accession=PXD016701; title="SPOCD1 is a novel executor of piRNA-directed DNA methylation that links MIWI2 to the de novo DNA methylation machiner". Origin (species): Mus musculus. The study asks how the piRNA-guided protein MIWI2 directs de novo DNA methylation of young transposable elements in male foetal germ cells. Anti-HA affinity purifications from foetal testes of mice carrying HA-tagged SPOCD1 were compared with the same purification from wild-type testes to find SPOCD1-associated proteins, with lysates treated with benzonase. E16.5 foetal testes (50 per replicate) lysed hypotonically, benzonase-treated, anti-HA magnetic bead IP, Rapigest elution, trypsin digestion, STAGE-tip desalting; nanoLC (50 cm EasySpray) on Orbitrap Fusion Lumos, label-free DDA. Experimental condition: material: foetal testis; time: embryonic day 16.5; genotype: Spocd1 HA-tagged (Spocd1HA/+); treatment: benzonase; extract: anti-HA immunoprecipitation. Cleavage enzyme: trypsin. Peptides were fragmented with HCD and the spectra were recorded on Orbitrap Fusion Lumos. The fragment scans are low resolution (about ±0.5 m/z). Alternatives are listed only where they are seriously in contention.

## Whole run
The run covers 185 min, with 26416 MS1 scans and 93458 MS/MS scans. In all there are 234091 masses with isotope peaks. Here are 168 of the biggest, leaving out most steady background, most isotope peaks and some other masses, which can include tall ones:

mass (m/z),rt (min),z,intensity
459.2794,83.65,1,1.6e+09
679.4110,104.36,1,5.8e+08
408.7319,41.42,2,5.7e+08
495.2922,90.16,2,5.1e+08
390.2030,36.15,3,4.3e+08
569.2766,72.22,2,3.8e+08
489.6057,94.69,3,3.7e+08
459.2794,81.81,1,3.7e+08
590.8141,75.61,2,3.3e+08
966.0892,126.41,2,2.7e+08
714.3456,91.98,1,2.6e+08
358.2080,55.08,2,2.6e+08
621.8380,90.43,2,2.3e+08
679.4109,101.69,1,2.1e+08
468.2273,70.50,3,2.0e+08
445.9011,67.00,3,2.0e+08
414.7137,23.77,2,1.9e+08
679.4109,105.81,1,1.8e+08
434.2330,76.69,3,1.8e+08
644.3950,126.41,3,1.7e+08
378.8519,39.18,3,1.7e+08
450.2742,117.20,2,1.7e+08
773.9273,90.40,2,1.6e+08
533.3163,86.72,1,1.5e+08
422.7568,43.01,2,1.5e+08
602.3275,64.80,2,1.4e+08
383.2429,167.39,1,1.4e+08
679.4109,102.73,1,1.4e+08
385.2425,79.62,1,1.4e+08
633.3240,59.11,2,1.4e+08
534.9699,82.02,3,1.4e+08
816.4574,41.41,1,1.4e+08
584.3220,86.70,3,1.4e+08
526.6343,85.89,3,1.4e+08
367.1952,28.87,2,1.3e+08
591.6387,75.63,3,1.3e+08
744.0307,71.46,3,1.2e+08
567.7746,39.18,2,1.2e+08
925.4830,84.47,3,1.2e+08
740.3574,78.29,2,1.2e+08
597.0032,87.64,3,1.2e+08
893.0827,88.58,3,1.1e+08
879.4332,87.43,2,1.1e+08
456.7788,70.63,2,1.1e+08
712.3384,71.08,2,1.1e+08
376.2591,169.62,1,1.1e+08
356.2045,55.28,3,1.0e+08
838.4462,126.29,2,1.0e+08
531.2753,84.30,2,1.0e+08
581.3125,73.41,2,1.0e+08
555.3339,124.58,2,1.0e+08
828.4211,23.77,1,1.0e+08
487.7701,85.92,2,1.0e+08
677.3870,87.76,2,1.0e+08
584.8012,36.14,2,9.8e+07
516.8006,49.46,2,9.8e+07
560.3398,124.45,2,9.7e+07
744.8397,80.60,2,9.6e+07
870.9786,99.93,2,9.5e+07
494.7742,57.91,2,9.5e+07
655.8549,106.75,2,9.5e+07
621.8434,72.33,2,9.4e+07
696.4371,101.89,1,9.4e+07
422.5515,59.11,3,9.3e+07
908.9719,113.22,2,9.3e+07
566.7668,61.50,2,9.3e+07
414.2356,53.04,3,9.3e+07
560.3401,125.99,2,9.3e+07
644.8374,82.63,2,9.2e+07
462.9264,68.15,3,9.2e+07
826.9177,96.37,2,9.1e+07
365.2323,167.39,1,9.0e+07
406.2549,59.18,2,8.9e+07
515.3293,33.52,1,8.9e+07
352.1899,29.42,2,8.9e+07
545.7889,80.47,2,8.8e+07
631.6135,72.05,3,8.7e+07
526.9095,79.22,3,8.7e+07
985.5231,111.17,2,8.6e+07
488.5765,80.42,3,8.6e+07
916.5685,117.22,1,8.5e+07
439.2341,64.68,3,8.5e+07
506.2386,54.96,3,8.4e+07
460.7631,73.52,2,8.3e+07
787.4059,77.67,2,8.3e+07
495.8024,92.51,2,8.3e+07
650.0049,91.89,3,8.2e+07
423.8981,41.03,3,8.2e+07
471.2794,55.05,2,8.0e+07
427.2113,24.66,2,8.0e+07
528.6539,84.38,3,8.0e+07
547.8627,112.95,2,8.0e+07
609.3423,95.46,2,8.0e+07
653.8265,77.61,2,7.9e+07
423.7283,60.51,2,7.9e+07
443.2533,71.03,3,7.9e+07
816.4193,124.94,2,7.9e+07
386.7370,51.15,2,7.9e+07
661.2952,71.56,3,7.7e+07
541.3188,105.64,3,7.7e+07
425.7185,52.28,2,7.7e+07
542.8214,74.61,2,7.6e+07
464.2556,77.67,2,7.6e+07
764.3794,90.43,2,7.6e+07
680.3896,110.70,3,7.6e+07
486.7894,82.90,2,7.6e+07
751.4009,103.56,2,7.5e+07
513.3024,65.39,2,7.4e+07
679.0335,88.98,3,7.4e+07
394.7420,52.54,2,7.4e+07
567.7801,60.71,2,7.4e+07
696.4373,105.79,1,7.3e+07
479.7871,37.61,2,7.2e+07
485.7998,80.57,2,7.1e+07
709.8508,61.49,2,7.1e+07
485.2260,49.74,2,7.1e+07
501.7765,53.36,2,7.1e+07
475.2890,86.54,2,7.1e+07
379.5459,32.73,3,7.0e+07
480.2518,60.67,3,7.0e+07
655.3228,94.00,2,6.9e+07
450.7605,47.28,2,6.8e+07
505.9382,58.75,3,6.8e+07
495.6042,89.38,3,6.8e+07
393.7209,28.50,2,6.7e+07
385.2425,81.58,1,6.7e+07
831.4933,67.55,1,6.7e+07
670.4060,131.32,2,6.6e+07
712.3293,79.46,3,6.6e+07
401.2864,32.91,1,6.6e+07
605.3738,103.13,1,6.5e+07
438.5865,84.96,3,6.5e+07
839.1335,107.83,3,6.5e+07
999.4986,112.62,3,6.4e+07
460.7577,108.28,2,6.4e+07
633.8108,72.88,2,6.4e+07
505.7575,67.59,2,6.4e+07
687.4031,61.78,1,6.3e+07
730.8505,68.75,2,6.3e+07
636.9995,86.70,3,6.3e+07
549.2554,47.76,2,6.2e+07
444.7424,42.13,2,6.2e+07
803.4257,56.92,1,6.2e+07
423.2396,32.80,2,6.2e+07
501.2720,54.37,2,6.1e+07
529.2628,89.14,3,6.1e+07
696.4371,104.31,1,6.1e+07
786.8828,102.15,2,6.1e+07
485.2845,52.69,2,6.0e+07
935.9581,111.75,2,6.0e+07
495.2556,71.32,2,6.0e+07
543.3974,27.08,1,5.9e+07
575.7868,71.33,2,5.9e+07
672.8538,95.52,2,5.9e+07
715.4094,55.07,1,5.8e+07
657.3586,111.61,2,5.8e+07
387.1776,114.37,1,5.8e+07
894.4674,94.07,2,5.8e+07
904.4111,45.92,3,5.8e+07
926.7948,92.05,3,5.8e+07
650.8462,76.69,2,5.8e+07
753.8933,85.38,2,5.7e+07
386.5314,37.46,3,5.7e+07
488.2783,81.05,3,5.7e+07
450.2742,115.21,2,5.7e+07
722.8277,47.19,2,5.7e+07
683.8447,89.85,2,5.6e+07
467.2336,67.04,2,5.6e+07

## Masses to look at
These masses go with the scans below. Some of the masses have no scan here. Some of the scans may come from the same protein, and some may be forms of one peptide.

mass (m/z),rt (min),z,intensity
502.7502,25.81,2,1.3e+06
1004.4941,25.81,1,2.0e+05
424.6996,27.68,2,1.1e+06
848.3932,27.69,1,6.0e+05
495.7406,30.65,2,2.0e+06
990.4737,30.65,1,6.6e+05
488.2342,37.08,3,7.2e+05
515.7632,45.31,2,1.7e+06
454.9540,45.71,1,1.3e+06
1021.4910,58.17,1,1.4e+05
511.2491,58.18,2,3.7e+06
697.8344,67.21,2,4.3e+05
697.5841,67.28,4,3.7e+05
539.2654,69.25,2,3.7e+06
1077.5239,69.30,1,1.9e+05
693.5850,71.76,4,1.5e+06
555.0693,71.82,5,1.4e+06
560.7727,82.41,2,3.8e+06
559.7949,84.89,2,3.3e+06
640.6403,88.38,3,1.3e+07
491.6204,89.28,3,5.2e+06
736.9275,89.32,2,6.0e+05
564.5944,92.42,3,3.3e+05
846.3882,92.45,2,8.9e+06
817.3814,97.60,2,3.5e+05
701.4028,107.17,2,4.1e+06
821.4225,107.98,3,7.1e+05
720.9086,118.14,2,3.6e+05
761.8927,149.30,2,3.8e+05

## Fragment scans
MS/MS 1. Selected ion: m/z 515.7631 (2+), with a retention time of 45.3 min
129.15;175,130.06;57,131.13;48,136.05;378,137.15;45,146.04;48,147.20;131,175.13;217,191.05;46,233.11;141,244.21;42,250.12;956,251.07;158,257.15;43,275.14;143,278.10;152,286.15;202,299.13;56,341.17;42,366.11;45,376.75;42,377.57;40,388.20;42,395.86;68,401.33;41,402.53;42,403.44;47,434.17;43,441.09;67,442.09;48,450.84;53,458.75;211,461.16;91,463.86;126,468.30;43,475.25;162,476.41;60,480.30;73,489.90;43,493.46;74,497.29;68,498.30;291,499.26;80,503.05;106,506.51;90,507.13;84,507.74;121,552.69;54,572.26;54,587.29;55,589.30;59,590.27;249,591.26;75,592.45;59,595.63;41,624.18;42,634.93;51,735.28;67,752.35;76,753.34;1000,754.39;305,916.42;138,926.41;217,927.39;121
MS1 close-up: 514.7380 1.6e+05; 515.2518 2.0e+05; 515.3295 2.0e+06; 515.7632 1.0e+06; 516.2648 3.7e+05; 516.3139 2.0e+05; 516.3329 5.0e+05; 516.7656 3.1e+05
What it could be:
  NYYDSIKK (prob. 0.99)
Source protein: Piwi-like protein 4 (Piwil4, Q8CGT6)
Identified fragments: Y immonium (136.05), y1 (147.20), a2 (250.12), y2-H2O (257.15), y2 (275.14), b2 (278.10), y3 (388.20), b3 (441.09), y7^2 (458.75), y4 (475.25), y4+i (476.41), precursor-H2O^2 (506.51), y5-H2O (572.26), y5 (590.27), y5+i (591.26), y6-H2O (735.28), y6 (753.34), y6+i (754.39), y7 (916.42)

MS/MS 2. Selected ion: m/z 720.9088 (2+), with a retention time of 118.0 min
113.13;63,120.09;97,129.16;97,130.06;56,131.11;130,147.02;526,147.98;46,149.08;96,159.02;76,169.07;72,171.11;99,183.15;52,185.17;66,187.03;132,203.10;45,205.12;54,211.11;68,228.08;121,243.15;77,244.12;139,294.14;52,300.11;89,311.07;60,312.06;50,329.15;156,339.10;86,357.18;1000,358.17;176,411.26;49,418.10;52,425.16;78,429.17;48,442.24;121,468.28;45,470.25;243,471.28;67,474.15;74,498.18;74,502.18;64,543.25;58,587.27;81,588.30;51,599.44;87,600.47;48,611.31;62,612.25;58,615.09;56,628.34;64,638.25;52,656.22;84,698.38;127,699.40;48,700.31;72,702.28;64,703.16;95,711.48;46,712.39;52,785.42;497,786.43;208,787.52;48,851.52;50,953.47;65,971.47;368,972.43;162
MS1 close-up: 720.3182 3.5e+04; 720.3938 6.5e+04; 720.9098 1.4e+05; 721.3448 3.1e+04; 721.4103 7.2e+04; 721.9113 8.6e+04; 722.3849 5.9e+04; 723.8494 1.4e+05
What it could be:
  LGGELWSVEIPLK (prob. 0.99)
Source protein: Piwi-like protein 4 (Piwil4, Q8CGT6)
Identified fragments: y1 (147.02), W immonium (159.02), b2 (171.11), b3 (228.08), y2-NH3 (243.15), a4 (329.15), b4-H2O (339.10), y3 (357.18), y3+i (358.17), a5 (442.24), b5 or y4 (470.25), y5 (599.44), a6 (628.34), b6-H2O (638.25), b6 (656.22), y6 (698.38), y6+i (699.40), y7 (785.42), y7+i (786.43), y8 (971.47), y8+i (972.43)

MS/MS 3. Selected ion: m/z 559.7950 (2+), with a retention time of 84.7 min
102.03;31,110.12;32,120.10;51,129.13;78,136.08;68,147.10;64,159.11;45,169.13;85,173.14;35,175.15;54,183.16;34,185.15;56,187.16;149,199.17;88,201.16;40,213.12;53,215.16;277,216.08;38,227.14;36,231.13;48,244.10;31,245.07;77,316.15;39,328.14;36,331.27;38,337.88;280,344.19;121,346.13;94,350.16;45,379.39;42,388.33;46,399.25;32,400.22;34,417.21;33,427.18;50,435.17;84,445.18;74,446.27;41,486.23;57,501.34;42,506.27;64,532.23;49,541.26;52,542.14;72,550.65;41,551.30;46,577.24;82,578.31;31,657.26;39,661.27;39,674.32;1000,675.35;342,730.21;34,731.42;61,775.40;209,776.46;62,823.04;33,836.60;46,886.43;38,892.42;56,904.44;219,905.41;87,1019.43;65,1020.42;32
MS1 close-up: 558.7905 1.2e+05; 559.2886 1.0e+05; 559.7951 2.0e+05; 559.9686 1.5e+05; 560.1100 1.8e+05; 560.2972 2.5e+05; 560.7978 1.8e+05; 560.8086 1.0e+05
What it could be:
  VDETPAAFLR (prob. 0.99)
Source protein: Piwi-like protein 4 (Piwil4, Q8CGT6)
Identified fragments: F immonium (120.10), y1 (175.15), a2 (187.16), b2 (215.16), a3 (316.15), y6^2 (337.88), b3 (344.19), b4-H2O (427.18), y3 (435.17), b4 (445.18), y4 (506.27), b5 (542.14), y5 (577.24), y5+i (578.31), y6 (674.32), y6+i (675.35), y7 (775.40), y7+i (776.46), y8-H2O (886.43), y8 (904.44), y8+i (905.41), y9 (1019.43), y9+i (1020.42)

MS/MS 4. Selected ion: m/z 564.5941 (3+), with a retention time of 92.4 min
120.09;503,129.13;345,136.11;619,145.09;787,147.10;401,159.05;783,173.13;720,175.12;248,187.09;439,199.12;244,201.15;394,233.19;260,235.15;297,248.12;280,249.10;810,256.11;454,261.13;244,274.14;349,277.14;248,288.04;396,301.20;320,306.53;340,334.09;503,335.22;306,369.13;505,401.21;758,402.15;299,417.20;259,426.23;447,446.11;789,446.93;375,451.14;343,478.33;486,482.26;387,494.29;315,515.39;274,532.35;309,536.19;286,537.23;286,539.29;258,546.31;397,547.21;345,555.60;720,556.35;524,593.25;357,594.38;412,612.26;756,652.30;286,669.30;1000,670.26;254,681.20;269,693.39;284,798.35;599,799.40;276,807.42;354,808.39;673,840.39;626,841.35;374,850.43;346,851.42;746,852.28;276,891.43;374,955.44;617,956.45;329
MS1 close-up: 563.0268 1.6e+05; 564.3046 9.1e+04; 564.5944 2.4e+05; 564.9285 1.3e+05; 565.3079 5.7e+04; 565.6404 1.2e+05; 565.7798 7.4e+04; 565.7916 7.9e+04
What it could be:
  DASILFSC(cam)EGPNPER (prob. 0.99)
Source protein: Cholesterol side-chain cleavage enzyme, mitochondrial (Cyp11a1, Q9QZ82)
Identified fragments: F immonium (120.09), a2 (159.05), y1 (175.12), b2 (187.09), b3-H2O (256.11), b3 (274.14), y3 (401.21), b5-H2O (482.26), y5 (612.26), y6-NH3 (652.30), y6 (669.30), y6+i (670.26), y7 (798.35), y7+i (799.40)

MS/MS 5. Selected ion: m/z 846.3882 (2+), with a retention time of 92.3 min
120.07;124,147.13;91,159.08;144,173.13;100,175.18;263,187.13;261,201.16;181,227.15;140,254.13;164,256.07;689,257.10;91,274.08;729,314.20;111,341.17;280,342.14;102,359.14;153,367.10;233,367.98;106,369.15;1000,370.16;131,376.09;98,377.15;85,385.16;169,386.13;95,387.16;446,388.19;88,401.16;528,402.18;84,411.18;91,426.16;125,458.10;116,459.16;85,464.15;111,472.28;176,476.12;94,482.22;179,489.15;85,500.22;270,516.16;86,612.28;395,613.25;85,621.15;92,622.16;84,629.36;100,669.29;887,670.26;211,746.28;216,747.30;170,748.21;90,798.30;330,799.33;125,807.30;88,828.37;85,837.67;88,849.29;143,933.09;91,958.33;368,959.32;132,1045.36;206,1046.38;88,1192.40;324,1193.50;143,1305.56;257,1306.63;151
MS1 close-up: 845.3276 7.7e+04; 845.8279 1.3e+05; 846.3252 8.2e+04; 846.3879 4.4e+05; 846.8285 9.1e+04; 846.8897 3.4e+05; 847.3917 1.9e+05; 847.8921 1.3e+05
The same neutral mass as scan 4, in a different charge state and at about the same time. The peaks in common include scan 4's b2, b3, y1, y3, y5, y6 and y7.
What it could be:
  DASILFSC(cam)EGPNPER (prob. 0.99)
Source protein: Cholesterol side-chain cleavage enzyme, mitochondrial (Cyp11a1, Q9QZ82)
Identified fragments: F immonium (120.07), a2 (159.08), y1 (175.18), b2 (187.13), b3-H2O (256.07), b3 (274.08), a4 (359.14), b4-H2O (369.15), b4-H2O+i (370.16), b4 (387.16), b4+i (388.19), y3 (401.16), y3+i (402.18), a5 (472.28), b5-H2O (482.22), b5 (500.22), y5 (612.28), y5+i (613.25), b6-H2O (629.36), y6 (669.29), y6+i (670.26), y7 (798.30), y7+i (799.33), y8 (958.33), y8+i (959.32), y9 (1045.36), y9+i (1046.38), y10 (1192.40), y10+i (1193.50), y11 (1305.56), y11+i (1306.63)

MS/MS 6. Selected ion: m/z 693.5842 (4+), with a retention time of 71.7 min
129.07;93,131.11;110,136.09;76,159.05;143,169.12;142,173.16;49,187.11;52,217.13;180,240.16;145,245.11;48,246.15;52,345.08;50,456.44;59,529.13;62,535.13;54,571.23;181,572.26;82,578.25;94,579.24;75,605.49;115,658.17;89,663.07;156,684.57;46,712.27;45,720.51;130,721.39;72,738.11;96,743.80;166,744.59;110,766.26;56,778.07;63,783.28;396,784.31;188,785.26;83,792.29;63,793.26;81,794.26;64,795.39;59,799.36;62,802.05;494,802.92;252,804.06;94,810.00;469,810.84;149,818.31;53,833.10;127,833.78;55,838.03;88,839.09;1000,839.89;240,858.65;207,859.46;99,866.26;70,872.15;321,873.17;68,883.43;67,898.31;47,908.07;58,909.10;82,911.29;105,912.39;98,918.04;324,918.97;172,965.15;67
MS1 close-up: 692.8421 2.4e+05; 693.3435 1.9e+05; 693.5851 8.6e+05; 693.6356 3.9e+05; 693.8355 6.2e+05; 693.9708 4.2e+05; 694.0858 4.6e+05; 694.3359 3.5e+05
What it could be:
  GTVSPTHYNVIYDDNALKPDHMQR (prob. 0.99)
Source protein: Piwi-like protein 4 (Piwil4, Q8CGT6)
Identified fragments: a2 (131.11), Y immonium (136.09), b2 (159.05), b3-H2O (240.16), b4 (345.08), y4 (571.23), y4+i (572.26), y11^2 (663.07), y12^2 (720.51), y18^3 (743.80), y6-NH3 (766.26), y6 (783.28), y6+i (784.31), y13^2 (802.05), y20^3 (810.00), b15^2 (839.09), y14^2 (858.65), y22^3 (872.15), y15^2 (908.07), y7 (911.29), y16^2 (965.15)

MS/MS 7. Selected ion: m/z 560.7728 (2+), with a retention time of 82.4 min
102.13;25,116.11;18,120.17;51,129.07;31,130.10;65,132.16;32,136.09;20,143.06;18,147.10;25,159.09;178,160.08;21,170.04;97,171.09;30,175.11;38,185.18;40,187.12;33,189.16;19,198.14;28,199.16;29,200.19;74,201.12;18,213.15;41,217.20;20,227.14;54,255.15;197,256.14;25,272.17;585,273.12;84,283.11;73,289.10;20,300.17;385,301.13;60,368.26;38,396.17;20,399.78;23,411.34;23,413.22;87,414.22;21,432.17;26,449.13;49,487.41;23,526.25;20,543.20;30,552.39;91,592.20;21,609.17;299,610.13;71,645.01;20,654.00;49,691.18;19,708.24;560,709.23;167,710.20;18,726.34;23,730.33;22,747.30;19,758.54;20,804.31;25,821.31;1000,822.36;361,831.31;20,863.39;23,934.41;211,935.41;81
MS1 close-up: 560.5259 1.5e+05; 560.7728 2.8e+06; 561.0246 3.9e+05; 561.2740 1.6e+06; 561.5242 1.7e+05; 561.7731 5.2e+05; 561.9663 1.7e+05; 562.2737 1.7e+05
What it could be:
  WLIVC(cam)C(cam)NR (prob. 0.99)
Source protein: Piwi-like protein 4 (Piwil4, Q8CGT6)
Identified fragments: y1 (175.11), a2 (272.17), y2 (289.10), b2 (300.17), y6^2 (411.34), b3 (413.22), b3+i (414.22), y3-NH3 (432.17), y3 (449.13), y4-NH3 (592.20), y4 (609.17), y4+i (610.13), y5 (708.24), y5+i (709.23), y6 (821.31), y6+i (822.36), y7 (934.41), y7+i (935.41)

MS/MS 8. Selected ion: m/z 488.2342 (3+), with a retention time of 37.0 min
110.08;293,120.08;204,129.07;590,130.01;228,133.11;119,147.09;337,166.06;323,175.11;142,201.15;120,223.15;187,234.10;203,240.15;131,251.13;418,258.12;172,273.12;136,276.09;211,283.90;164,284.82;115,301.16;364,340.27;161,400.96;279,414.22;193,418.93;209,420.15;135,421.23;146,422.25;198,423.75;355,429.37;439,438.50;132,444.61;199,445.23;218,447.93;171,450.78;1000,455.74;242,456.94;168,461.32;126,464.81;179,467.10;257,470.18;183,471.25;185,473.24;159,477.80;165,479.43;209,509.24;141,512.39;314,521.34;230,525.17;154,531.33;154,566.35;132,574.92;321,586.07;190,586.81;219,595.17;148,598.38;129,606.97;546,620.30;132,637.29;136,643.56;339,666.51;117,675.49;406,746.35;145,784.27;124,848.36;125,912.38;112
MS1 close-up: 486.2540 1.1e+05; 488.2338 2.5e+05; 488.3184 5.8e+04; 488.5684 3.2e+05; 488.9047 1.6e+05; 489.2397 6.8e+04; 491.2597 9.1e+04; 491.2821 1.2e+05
What it could be:
  IHYHQM(ox)QSFQK (prob. 0.99)
Source protein: Cholesterol side-chain cleavage enzyme, mitochondrial (Cyp11a1, Q9QZ82)
Identified fragments: H immonium (110.08), F immonium (120.08), y1-H2O (129.07), y1 (147.09), a2 (223.15), b2 (251.13), y2-NH3 (258.12), b5^2 (340.27), b3 (414.22), y3 (422.25), y10^3 (450.78), b7^2 (477.80), y4 (509.24), b8-H2O^2 (512.39), b8^2 (521.34), y8^2 (525.17), y9^2 (606.97), y5 (637.29), y10^2 (675.49), y6 (784.27), y7 (912.38)

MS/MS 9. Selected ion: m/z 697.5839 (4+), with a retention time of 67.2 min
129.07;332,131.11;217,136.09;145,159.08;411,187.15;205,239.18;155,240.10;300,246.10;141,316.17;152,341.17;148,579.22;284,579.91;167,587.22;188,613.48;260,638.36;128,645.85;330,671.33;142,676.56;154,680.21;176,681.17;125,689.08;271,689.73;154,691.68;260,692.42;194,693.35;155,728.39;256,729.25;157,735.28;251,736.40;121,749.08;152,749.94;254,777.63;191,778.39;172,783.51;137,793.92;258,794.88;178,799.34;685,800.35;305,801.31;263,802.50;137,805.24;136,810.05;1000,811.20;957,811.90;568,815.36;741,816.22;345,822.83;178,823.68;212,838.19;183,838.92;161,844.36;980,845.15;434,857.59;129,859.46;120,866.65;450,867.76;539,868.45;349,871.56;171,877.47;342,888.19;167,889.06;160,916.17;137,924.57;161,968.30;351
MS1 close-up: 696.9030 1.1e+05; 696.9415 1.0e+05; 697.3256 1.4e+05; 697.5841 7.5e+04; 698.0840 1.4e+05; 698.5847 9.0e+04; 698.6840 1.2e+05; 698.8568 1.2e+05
Relative to scan 6, the neutral mass is about 16.00 Da heavier. The peaks in common include scan 6's b2 and b15^2. Moved by the same mass, divided by the ion's charge: scan 6's y4 to 587.22, y6 to 799.34, y12^2 to 728.39, y13^2 to 810.05, y14^2 to 866.65.
What it could be:
  GTVSPTHYNVIYDDNALKPDHM(ox)QR (prob. 0.99)
Source protein: Piwi-like protein 4 (Piwil4, Q8CGT6)
Identified fragments: a2 (131.11), Y immonium (136.09), b2 (159.08), b3-H2O (240.10), y4 (587.22), y10^2 (613.48), b7 (680.21), y12^2 (728.39), y6 (799.34), y6+i (800.35), y13^2 (810.05), b15^2 (838.92), y21^3 (844.36), y14^2 (866.65), y22^3 (877.47), y15^2 (916.17)

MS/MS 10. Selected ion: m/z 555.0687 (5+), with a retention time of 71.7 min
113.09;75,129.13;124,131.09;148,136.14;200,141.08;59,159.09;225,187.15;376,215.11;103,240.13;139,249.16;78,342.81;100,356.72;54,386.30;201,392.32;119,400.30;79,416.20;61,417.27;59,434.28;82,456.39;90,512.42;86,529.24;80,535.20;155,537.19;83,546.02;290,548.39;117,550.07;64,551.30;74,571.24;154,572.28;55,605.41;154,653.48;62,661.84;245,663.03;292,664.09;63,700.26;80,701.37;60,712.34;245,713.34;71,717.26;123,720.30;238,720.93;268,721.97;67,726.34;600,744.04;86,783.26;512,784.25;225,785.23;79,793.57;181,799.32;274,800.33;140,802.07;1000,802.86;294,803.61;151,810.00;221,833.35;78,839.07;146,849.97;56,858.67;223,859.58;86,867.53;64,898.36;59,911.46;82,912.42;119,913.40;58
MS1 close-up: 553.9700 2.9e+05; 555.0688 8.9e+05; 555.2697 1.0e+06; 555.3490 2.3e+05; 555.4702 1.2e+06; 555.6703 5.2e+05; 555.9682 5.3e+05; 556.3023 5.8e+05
The same neutral mass as scan 6, in a different charge state and at about the same time. Shared peaks include scan 6's y4, y6, y7, y11^2, y12^2, y13^2, y14^2 and y20^3.
What it could be:
  GTVSPTHYNVIYDDNALKPDHMQR (prob. 0.99)
Source protein: Piwi-like protein 4 (Piwil4, Q8CGT6)
Identified fragments: a2 (131.09), Y immonium (136.14), b2-H2O (141.08), b2 (159.09), b3-H2O (240.13), y6^2 (392.32), y3-H2O (416.20), y3 (434.28), y7^2 (456.39), y13^3 (535.20), y9^2 (548.39), y4 (571.24), y4+i (572.28), y10^2 (605.41), y11^2 (663.03), y12^2 (720.30), y6 (783.26), y6+i (784.25), y13^2 (802.07), y20^3 (810.00), b15^2 or y21^3 (839.07), y14^2 (858.67), y7 (911.46)

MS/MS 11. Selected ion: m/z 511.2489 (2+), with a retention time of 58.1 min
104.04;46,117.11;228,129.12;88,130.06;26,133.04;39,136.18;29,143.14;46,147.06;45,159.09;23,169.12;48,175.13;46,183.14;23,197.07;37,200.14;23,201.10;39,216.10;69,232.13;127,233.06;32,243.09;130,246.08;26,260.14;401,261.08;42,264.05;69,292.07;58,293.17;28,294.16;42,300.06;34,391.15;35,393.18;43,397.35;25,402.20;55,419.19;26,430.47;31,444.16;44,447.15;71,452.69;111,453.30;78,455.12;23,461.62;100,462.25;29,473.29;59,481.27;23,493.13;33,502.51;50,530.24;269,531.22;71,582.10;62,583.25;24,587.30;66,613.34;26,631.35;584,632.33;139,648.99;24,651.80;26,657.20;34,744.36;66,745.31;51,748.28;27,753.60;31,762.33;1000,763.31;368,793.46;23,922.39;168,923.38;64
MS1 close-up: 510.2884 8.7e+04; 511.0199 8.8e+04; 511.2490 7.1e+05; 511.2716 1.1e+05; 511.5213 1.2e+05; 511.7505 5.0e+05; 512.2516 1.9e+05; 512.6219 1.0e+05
What it could be:
  VC(cam)MTGALNR (prob. 0.99)
Source protein: Piwi-like protein 4 (Piwil4, Q8CGT6)
Identified fragments: M immonium (104.04), y1 (175.13), a2 (232.13), b2-NH3 (243.09), b2 (260.14), b3 (391.15), y3 (402.20), y8-H2O^2 (452.69), y8^2 (461.62), y4 (473.29), y5 (530.24), y6-H2O (613.34), y6 (631.35), y6+i (632.33), y7-H2O (744.36), y7 (762.33), y7+i (763.31), y8 (922.39), y8+i (923.38)

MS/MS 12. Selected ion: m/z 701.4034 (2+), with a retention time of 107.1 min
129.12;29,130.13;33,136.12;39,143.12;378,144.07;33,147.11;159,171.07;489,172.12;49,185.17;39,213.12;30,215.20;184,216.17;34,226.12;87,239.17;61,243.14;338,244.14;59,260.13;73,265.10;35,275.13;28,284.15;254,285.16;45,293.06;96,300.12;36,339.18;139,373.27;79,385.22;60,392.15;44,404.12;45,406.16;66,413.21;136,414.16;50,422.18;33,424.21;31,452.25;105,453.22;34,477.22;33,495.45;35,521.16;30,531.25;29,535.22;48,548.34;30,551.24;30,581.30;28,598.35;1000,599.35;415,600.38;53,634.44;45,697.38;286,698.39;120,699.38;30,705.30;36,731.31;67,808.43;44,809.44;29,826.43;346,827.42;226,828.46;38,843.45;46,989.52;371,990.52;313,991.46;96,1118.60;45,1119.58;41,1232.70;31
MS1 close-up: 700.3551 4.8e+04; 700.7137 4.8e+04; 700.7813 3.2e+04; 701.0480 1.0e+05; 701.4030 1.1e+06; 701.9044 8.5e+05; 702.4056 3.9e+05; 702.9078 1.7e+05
What it could be:
  AVLEYEVPQLLK (prob. 0.99)
Source protein: Piwi-like protein 4 (Piwil4, Q8CGT6)
Identified fragments: y1-H2O (129.12), y1-NH3 (130.13), Y immonium (136.12), a2 (143.12), y1 (147.11), b2 (171.07), y2-NH3 (243.14), y2 (260.13), b3 (284.15), y3 (373.27), a4 (385.22), b4 (413.21), b4+i (414.16), y8^2 (495.45), a5 (548.34), y5-NH3 (581.30), y5 (598.35), y5+i (599.35), y6 (697.38), y6+i (698.39), b6 (705.30), y7-H2O (808.43), y7 (826.43), y7+i (827.42), y8 (989.52), y9 (1118.60)

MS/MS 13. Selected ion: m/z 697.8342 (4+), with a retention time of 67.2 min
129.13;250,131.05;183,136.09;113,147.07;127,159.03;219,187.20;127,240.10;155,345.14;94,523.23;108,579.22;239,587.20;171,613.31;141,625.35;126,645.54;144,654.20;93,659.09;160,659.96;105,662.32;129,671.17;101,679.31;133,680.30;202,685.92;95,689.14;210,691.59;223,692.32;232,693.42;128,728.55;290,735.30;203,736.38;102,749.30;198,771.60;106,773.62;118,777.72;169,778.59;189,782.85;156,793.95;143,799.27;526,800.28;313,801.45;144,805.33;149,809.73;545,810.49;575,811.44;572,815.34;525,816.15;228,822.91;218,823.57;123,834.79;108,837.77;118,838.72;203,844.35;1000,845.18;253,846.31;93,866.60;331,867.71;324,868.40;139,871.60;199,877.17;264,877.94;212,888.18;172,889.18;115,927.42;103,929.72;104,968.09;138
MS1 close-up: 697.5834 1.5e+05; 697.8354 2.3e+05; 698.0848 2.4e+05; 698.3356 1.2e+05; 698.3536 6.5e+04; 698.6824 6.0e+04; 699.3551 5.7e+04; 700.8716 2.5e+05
What it could be:
  GTVSPTHYNVIYDDNALKPDHM(ox)QR isolated at M+1 (prob. 0.98)
Source protein: Piwi-like protein 4 (Piwil4, Q8CGT6)
Identified fragments: a2 (131.05), Y immonium (136.09), b2 (159.03), b3-H2O (240.10), b4 (345.14), y4 (587.20), b7-H2O (662.32), b7 (680.30), y12^2 (728.55), y6 (799.27), y6+i (800.28), y13^2 (809.73), y20^3 (815.34), y21^3 (844.35), y14^2 (866.60), y7 (927.42)

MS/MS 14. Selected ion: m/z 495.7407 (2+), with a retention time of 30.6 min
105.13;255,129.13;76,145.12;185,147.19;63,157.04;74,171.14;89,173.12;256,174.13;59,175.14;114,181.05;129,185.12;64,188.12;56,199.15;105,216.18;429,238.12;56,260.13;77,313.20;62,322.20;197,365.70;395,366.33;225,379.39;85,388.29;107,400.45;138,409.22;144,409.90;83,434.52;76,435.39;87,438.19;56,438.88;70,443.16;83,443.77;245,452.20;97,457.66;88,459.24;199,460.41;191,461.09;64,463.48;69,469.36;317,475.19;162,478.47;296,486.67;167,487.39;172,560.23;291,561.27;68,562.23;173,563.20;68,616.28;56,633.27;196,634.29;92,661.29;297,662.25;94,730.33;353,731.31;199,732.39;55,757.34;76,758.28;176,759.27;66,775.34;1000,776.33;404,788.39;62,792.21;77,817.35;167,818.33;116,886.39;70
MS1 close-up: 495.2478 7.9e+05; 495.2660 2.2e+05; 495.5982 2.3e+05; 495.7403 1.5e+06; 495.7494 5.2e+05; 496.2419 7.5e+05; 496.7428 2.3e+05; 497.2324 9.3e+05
What it could be:
  SQNTTHFR (prob. 0.99)
Source protein: Cholesterol side-chain cleavage enzyme, mitochondrial (Cyp11a1, Q9QZ82)
Identified fragments: y1-H2O (157.04), y1 (175.14), a2 (188.12), b2 (216.18), b3-NH3 (313.20), y2 (322.20), y6^2 (388.29), y7^2 (452.20), y3 (459.24), precursor-H2O^2 (486.67), y4 (560.23), y4+i (561.27), y5 (661.29), y5+i (662.25), y6-H2O (757.34), y6 (775.34), y6+i (776.33), a7 (788.39), y7-NH3 (886.39)

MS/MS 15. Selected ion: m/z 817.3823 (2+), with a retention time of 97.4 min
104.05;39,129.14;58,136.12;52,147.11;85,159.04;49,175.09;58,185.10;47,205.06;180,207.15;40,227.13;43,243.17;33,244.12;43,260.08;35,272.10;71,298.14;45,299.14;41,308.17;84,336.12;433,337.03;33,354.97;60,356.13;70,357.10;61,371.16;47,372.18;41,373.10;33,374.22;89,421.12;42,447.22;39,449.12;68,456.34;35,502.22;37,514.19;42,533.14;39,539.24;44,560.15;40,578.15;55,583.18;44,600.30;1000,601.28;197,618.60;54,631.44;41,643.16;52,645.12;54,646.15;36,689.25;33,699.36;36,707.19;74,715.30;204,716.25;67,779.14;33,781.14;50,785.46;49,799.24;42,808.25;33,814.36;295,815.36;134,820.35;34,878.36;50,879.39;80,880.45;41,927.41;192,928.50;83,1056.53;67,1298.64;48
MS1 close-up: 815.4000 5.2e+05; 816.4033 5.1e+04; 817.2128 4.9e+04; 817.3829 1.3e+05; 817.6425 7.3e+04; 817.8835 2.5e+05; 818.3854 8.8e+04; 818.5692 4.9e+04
What it could be:
  M(ox)GMLEEIVDPEAQR (prob. 0.95)
Source protein: Cholesterol side-chain cleavage enzyme, mitochondrial (Cyp11a1, Q9QZ82)
Identified fragments: M immonium (104.05), y1 (175.09), b2 (205.06), a3 (308.17), b3 (336.12), y3-H2O (356.13), y3 (374.22), a4 (421.12), b4 (449.12), b5-H2O (560.15), b5 (578.15), y5-NH3 (583.18), y5 (600.30), y5+i (601.28), b6-H2O (689.25), b6 (707.19), y6 (715.30), y6+i (716.25), y7 (814.36), y7+i (815.36), b7 (820.35), y8 (927.41), y8+i (928.50), y9 (1056.53), y11 (1298.64)

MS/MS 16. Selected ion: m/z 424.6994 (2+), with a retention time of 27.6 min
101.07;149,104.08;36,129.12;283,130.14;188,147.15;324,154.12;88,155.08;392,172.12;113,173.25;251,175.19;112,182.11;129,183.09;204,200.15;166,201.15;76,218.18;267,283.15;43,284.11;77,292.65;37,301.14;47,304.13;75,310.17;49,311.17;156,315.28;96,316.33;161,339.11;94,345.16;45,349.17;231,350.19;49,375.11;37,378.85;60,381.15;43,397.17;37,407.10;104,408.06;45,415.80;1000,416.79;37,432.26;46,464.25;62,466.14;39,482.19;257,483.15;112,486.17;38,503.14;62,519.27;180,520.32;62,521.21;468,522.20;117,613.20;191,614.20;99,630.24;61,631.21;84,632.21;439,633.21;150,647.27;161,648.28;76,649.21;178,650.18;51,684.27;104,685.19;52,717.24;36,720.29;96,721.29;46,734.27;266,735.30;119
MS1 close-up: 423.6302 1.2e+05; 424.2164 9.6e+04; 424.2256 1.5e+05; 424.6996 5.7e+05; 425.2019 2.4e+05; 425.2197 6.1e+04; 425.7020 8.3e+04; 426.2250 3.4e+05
What it could be:
  QAQGDMAK (prob. 0.99)
Source protein: Cholesterol side-chain cleavage enzyme, mitochondrial (Cyp11a1, Q9QZ82)
Identified fragments: a1 (101.07), M immonium (104.08), y1-H2O (129.12), y1 (147.15), a2 (172.12), b2-H2O (182.11), b2-NH3 (183.09), b2 (200.15), y2 (218.18), b3-H2O (310.17), b3-NH3 (311.17), y3 (349.17), y3+i (350.19), precursor-H2O^2 (415.80), y4 (464.25), b5-H2O (482.19), y5-H2O (503.14), y5 (521.21), y5+i (522.20), b6-H2O (613.20), b6 (631.21), y6 (649.21), y6+i (650.18), b7-H2O (684.27), y7 (720.29), y7+i (721.29)

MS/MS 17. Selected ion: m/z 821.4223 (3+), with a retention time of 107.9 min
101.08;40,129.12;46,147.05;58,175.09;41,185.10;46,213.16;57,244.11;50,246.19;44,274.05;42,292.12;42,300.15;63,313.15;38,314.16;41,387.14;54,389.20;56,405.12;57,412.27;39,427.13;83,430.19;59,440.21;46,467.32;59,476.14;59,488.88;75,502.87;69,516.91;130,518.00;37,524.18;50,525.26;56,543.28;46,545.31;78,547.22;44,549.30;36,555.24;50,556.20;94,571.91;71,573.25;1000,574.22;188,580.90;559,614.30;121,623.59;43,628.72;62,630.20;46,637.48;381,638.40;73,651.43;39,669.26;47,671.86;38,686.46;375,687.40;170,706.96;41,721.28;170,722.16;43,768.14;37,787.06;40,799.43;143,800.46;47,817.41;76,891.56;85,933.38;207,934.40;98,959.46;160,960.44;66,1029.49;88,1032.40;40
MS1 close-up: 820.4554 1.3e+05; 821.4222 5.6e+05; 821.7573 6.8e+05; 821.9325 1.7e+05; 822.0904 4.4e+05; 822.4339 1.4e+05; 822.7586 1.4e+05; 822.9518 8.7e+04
What it could be:
  AIQVHGDPDVQLVMC(cam)ILPSNQK (prob. 0.99)
Source protein: Piwi-like protein 4 (Piwil4, Q8CGT6)
Identified fragments: y1 (147.05), b2 (185.10), b3 (313.15), y3 (389.20), b4 (412.27), y4 (476.14), b10^2 (516.91), b5 (549.30), y5-H2O (555.24), y5-NH3 (556.20), y5 (573.25), y5+i (574.22), b11^2 (580.90), b12^2 (637.48), y6 (686.46), y6+i (687.40), b7 (721.28), b7+i (722.16), y7 (799.43), b9 (933.38), b9+i (934.40), y8 (959.46), y8+i (960.44), b10 (1032.40)

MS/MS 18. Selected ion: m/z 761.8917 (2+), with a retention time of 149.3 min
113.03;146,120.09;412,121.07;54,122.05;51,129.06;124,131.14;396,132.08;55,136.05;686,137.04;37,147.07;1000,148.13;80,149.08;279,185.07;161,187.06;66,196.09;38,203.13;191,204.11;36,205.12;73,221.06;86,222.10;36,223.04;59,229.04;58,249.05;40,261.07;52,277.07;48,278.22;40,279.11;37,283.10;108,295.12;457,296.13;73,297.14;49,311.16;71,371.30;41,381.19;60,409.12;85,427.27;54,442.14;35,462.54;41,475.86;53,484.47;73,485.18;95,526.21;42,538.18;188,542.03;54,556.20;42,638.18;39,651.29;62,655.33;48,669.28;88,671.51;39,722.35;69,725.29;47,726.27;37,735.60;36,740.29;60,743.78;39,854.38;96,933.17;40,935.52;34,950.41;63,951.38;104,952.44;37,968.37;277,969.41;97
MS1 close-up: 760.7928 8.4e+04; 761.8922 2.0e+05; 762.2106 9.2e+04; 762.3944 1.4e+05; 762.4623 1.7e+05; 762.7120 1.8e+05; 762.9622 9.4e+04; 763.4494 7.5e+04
What it could be:
  EPSLELANNLFYL (prob. 0.99)
Source protein: Piwi-like protein 4 (Piwil4, Q8CGT6)
Identified fragments: F immonium (120.09), y1 (132.08), Y immonium (136.05), y2-H2O (277.07), y2 (295.12), b4-H2O (409.12), b4 (427.27), y3 (442.14), b5-H2O (538.18), b5 (556.20), y5 or b6 (669.28), b7-H2O (722.35), b7 (740.29), y7 or b8 (854.38), b9-NH3 (951.38), b9-NH3+i (952.44), b9 (968.37), b9+i (969.41)

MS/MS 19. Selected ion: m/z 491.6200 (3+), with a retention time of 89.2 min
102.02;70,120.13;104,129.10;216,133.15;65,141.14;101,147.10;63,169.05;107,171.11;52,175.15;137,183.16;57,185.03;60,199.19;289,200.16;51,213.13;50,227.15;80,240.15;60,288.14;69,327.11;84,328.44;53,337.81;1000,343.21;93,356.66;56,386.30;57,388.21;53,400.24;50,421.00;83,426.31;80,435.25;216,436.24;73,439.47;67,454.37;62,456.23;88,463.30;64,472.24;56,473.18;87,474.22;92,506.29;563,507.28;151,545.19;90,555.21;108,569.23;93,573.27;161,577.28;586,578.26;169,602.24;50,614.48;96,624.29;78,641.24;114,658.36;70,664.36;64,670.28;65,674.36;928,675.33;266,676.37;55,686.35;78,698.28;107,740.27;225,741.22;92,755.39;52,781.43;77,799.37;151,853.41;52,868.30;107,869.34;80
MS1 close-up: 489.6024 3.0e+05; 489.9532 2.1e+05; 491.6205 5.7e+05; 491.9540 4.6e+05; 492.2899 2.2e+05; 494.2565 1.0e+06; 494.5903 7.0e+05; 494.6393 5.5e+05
Against scan 3, the neutral mass is about 354.26 Da heavier. The peaks in common include that scan's y1, y3, y4, y5, y6 and y6^2. Moved by the same mass: scan 3's b2 to 569.23 (b5 here), b3 to 698.28 (b6 here), b4 to 799.37 (b7 here).
What it could be:
  IIKVDETPAAFLR (prob. 0.99)
Source protein: Piwi-like protein 4 (Piwil4, Q8CGT6)
Identified fragments: F immonium (120.13), y1 (175.15), a2 (199.19), b2 (227.15), y2 (288.14), y6^2 (337.81), y7^2 (388.21), b7^2 (400.24), a4 (426.31), y3 (435.25), b4 (454.37), y4 (506.29), y4+i (507.28), b5 (569.23), y5 (577.28), y5+i (578.26), y6 (674.36), y6+i (675.33), b6 (698.28), b7-H2O (781.43), b7 (799.37)

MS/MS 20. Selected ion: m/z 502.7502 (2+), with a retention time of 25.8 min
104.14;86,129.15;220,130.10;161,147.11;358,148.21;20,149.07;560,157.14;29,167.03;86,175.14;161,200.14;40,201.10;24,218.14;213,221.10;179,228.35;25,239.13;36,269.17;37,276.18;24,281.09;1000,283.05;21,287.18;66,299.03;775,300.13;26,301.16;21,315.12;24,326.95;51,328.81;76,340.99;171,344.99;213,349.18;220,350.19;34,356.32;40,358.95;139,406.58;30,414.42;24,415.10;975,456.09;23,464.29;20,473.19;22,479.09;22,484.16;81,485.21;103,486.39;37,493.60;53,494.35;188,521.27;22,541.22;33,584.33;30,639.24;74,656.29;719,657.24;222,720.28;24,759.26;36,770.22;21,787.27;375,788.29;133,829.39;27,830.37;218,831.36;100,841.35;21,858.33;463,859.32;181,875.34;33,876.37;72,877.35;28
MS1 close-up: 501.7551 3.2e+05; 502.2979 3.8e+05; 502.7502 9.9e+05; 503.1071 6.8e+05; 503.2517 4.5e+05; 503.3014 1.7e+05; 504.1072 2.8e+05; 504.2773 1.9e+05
Against scan 16, the neutral mass is about 156.10 Da heavier. Shared peaks include scan 16's y1, y2, y3, y4, y5 and y7. Moved by the same mass: that scan's b2 to 356.32 (b3 here), b6 to 787.27 (b7 here).
What it could be:
  RQAQGDMAK (prob. 0.99)
Source protein: Cholesterol side-chain cleavage enzyme, mitochondrial (Cyp11a1, Q9QZ82)
Identified fragments: M immonium (104.14), a1 (129.15), y1 (147.11), y2-H2O (200.14), y2 (218.14), y3 (349.18), y3+i (350.19), b3 (356.32), y4 (464.29), b4 (484.16), y5 (521.27), b5 (541.22), b6-NH3 (639.24), b6 (656.29), b6+i (657.24), y7 (720.28), b7-NH3 (770.22), b7 (787.27), b7+i (788.29), y8-H2O or a8 (830.37), b8-NH3 (841.35), b8 (858.33), b8+i (859.32)

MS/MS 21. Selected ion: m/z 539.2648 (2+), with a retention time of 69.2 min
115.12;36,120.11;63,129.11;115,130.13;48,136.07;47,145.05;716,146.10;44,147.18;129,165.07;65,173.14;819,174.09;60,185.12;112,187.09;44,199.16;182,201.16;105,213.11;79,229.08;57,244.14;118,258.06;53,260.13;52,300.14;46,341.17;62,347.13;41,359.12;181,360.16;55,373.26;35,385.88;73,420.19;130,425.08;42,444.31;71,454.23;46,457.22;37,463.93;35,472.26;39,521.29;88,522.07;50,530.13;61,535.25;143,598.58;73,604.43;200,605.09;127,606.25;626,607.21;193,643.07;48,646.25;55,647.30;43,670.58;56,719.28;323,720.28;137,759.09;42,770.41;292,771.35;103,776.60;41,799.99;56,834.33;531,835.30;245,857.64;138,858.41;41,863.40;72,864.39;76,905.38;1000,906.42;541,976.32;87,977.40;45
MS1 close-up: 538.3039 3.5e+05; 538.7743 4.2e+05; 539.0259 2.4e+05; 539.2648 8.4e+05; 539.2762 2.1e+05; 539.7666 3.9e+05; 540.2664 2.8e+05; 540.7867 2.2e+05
What it could be:
  TAADIADC(cam)LK (prob. 0.99)
Source protein: Piwi-like protein 4 (Piwil4, Q8CGT6)
Identified fragments: y1-H2O (129.11), a2 (145.05), y1 (147.18), b2 (173.14), b3 (244.14), y2 (260.13), b4-H2O (341.17), b4 (359.12), y3 (420.19), b5-H2O (454.23), b5 (472.26), y4 (535.25), y5 (606.25), y5+i (607.21), y6 (719.28), y6+i (720.28), y7 (834.33), y7+i (835.30), y8 (905.38), y8+i (906.42), y9 (976.32), y9+i (977.40)

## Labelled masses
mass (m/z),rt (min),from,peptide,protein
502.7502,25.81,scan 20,RQAQGDMAK,Cyp11a1
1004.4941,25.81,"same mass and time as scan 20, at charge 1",RQAQGDMAK,Cyp11a1
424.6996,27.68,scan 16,QAQGDMAK,Cyp11a1
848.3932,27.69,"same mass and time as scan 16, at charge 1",QAQGDMAK,Cyp11a1
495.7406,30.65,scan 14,SQNTTHFR,Cyp11a1
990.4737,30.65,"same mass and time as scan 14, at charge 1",SQNTTHFR,Cyp11a1
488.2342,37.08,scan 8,IHYHQM(ox)QSFQK,Cyp11a1
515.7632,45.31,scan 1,NYYDSIKK,Piwil4
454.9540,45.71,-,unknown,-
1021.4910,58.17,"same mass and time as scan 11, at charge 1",VC(cam)MTGALNR,Piwil4
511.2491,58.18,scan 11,VC(cam)MTGALNR,Piwil4
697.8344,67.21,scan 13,GTVSPTHYNVIYDDNALKPDHM(ox)QR isolated at M+1,Piwil4
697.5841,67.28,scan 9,GTVSPTHYNVIYDDNALKPDHM(ox)QR,Piwil4
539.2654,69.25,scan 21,TAADIADC(cam)LK,Piwil4
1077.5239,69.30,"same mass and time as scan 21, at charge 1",TAADIADC(cam)LK,Piwil4
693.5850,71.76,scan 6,GTVSPTHYNVIYDDNALKPDHMQR,Piwil4
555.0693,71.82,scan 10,GTVSPTHYNVIYDDNALKPDHMQR,Piwil4
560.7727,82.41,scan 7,WLIVC(cam)C(cam)NR,Piwil4
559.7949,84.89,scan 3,VDETPAAFLR,Piwil4
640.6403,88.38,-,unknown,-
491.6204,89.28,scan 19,IIKVDETPAAFLR,Piwil4
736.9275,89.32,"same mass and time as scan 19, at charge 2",IIKVDETPAAFLR,Piwil4
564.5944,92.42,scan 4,DASILFSC(cam)EGPNPER,Cyp11a1
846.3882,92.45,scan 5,DASILFSC(cam)EGPNPER,Cyp11a1
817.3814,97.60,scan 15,M(ox)GMLEEIVDPEAQR,Cyp11a1
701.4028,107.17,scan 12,AVLEYEVPQLLK,Piwil4
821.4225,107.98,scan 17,AIQVHGDPDVQLVMC(cam)ILPSNQK,Piwil4
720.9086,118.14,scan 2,LGGELWSVEIPLK,Piwil4
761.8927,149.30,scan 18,EPSLELANNLFYL,Piwil4

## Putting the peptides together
- Scans 1, 2, 3, 6, 7, 9, 10, 11, 12, 13, 17, 18, 19 and 21: 11 peptides of Piwi-like protein 4 (Piwil4, Q8CGT6). These scans cover residues 482-489, 517-559, 598-610, 653-671, 697-708, 774-797 and 836-848 of its 848 residues.
- Scans 4, 5, 8, 14, 15, 16 and 20: 6 peptides of Cholesterol side-chain cleavage enzyme, mitochondrial (Cyp11a1, Q9QZ82). These scans cover residues 71-81, 103-117, 216-229, 357-365 and 440-447 of its 526 residues.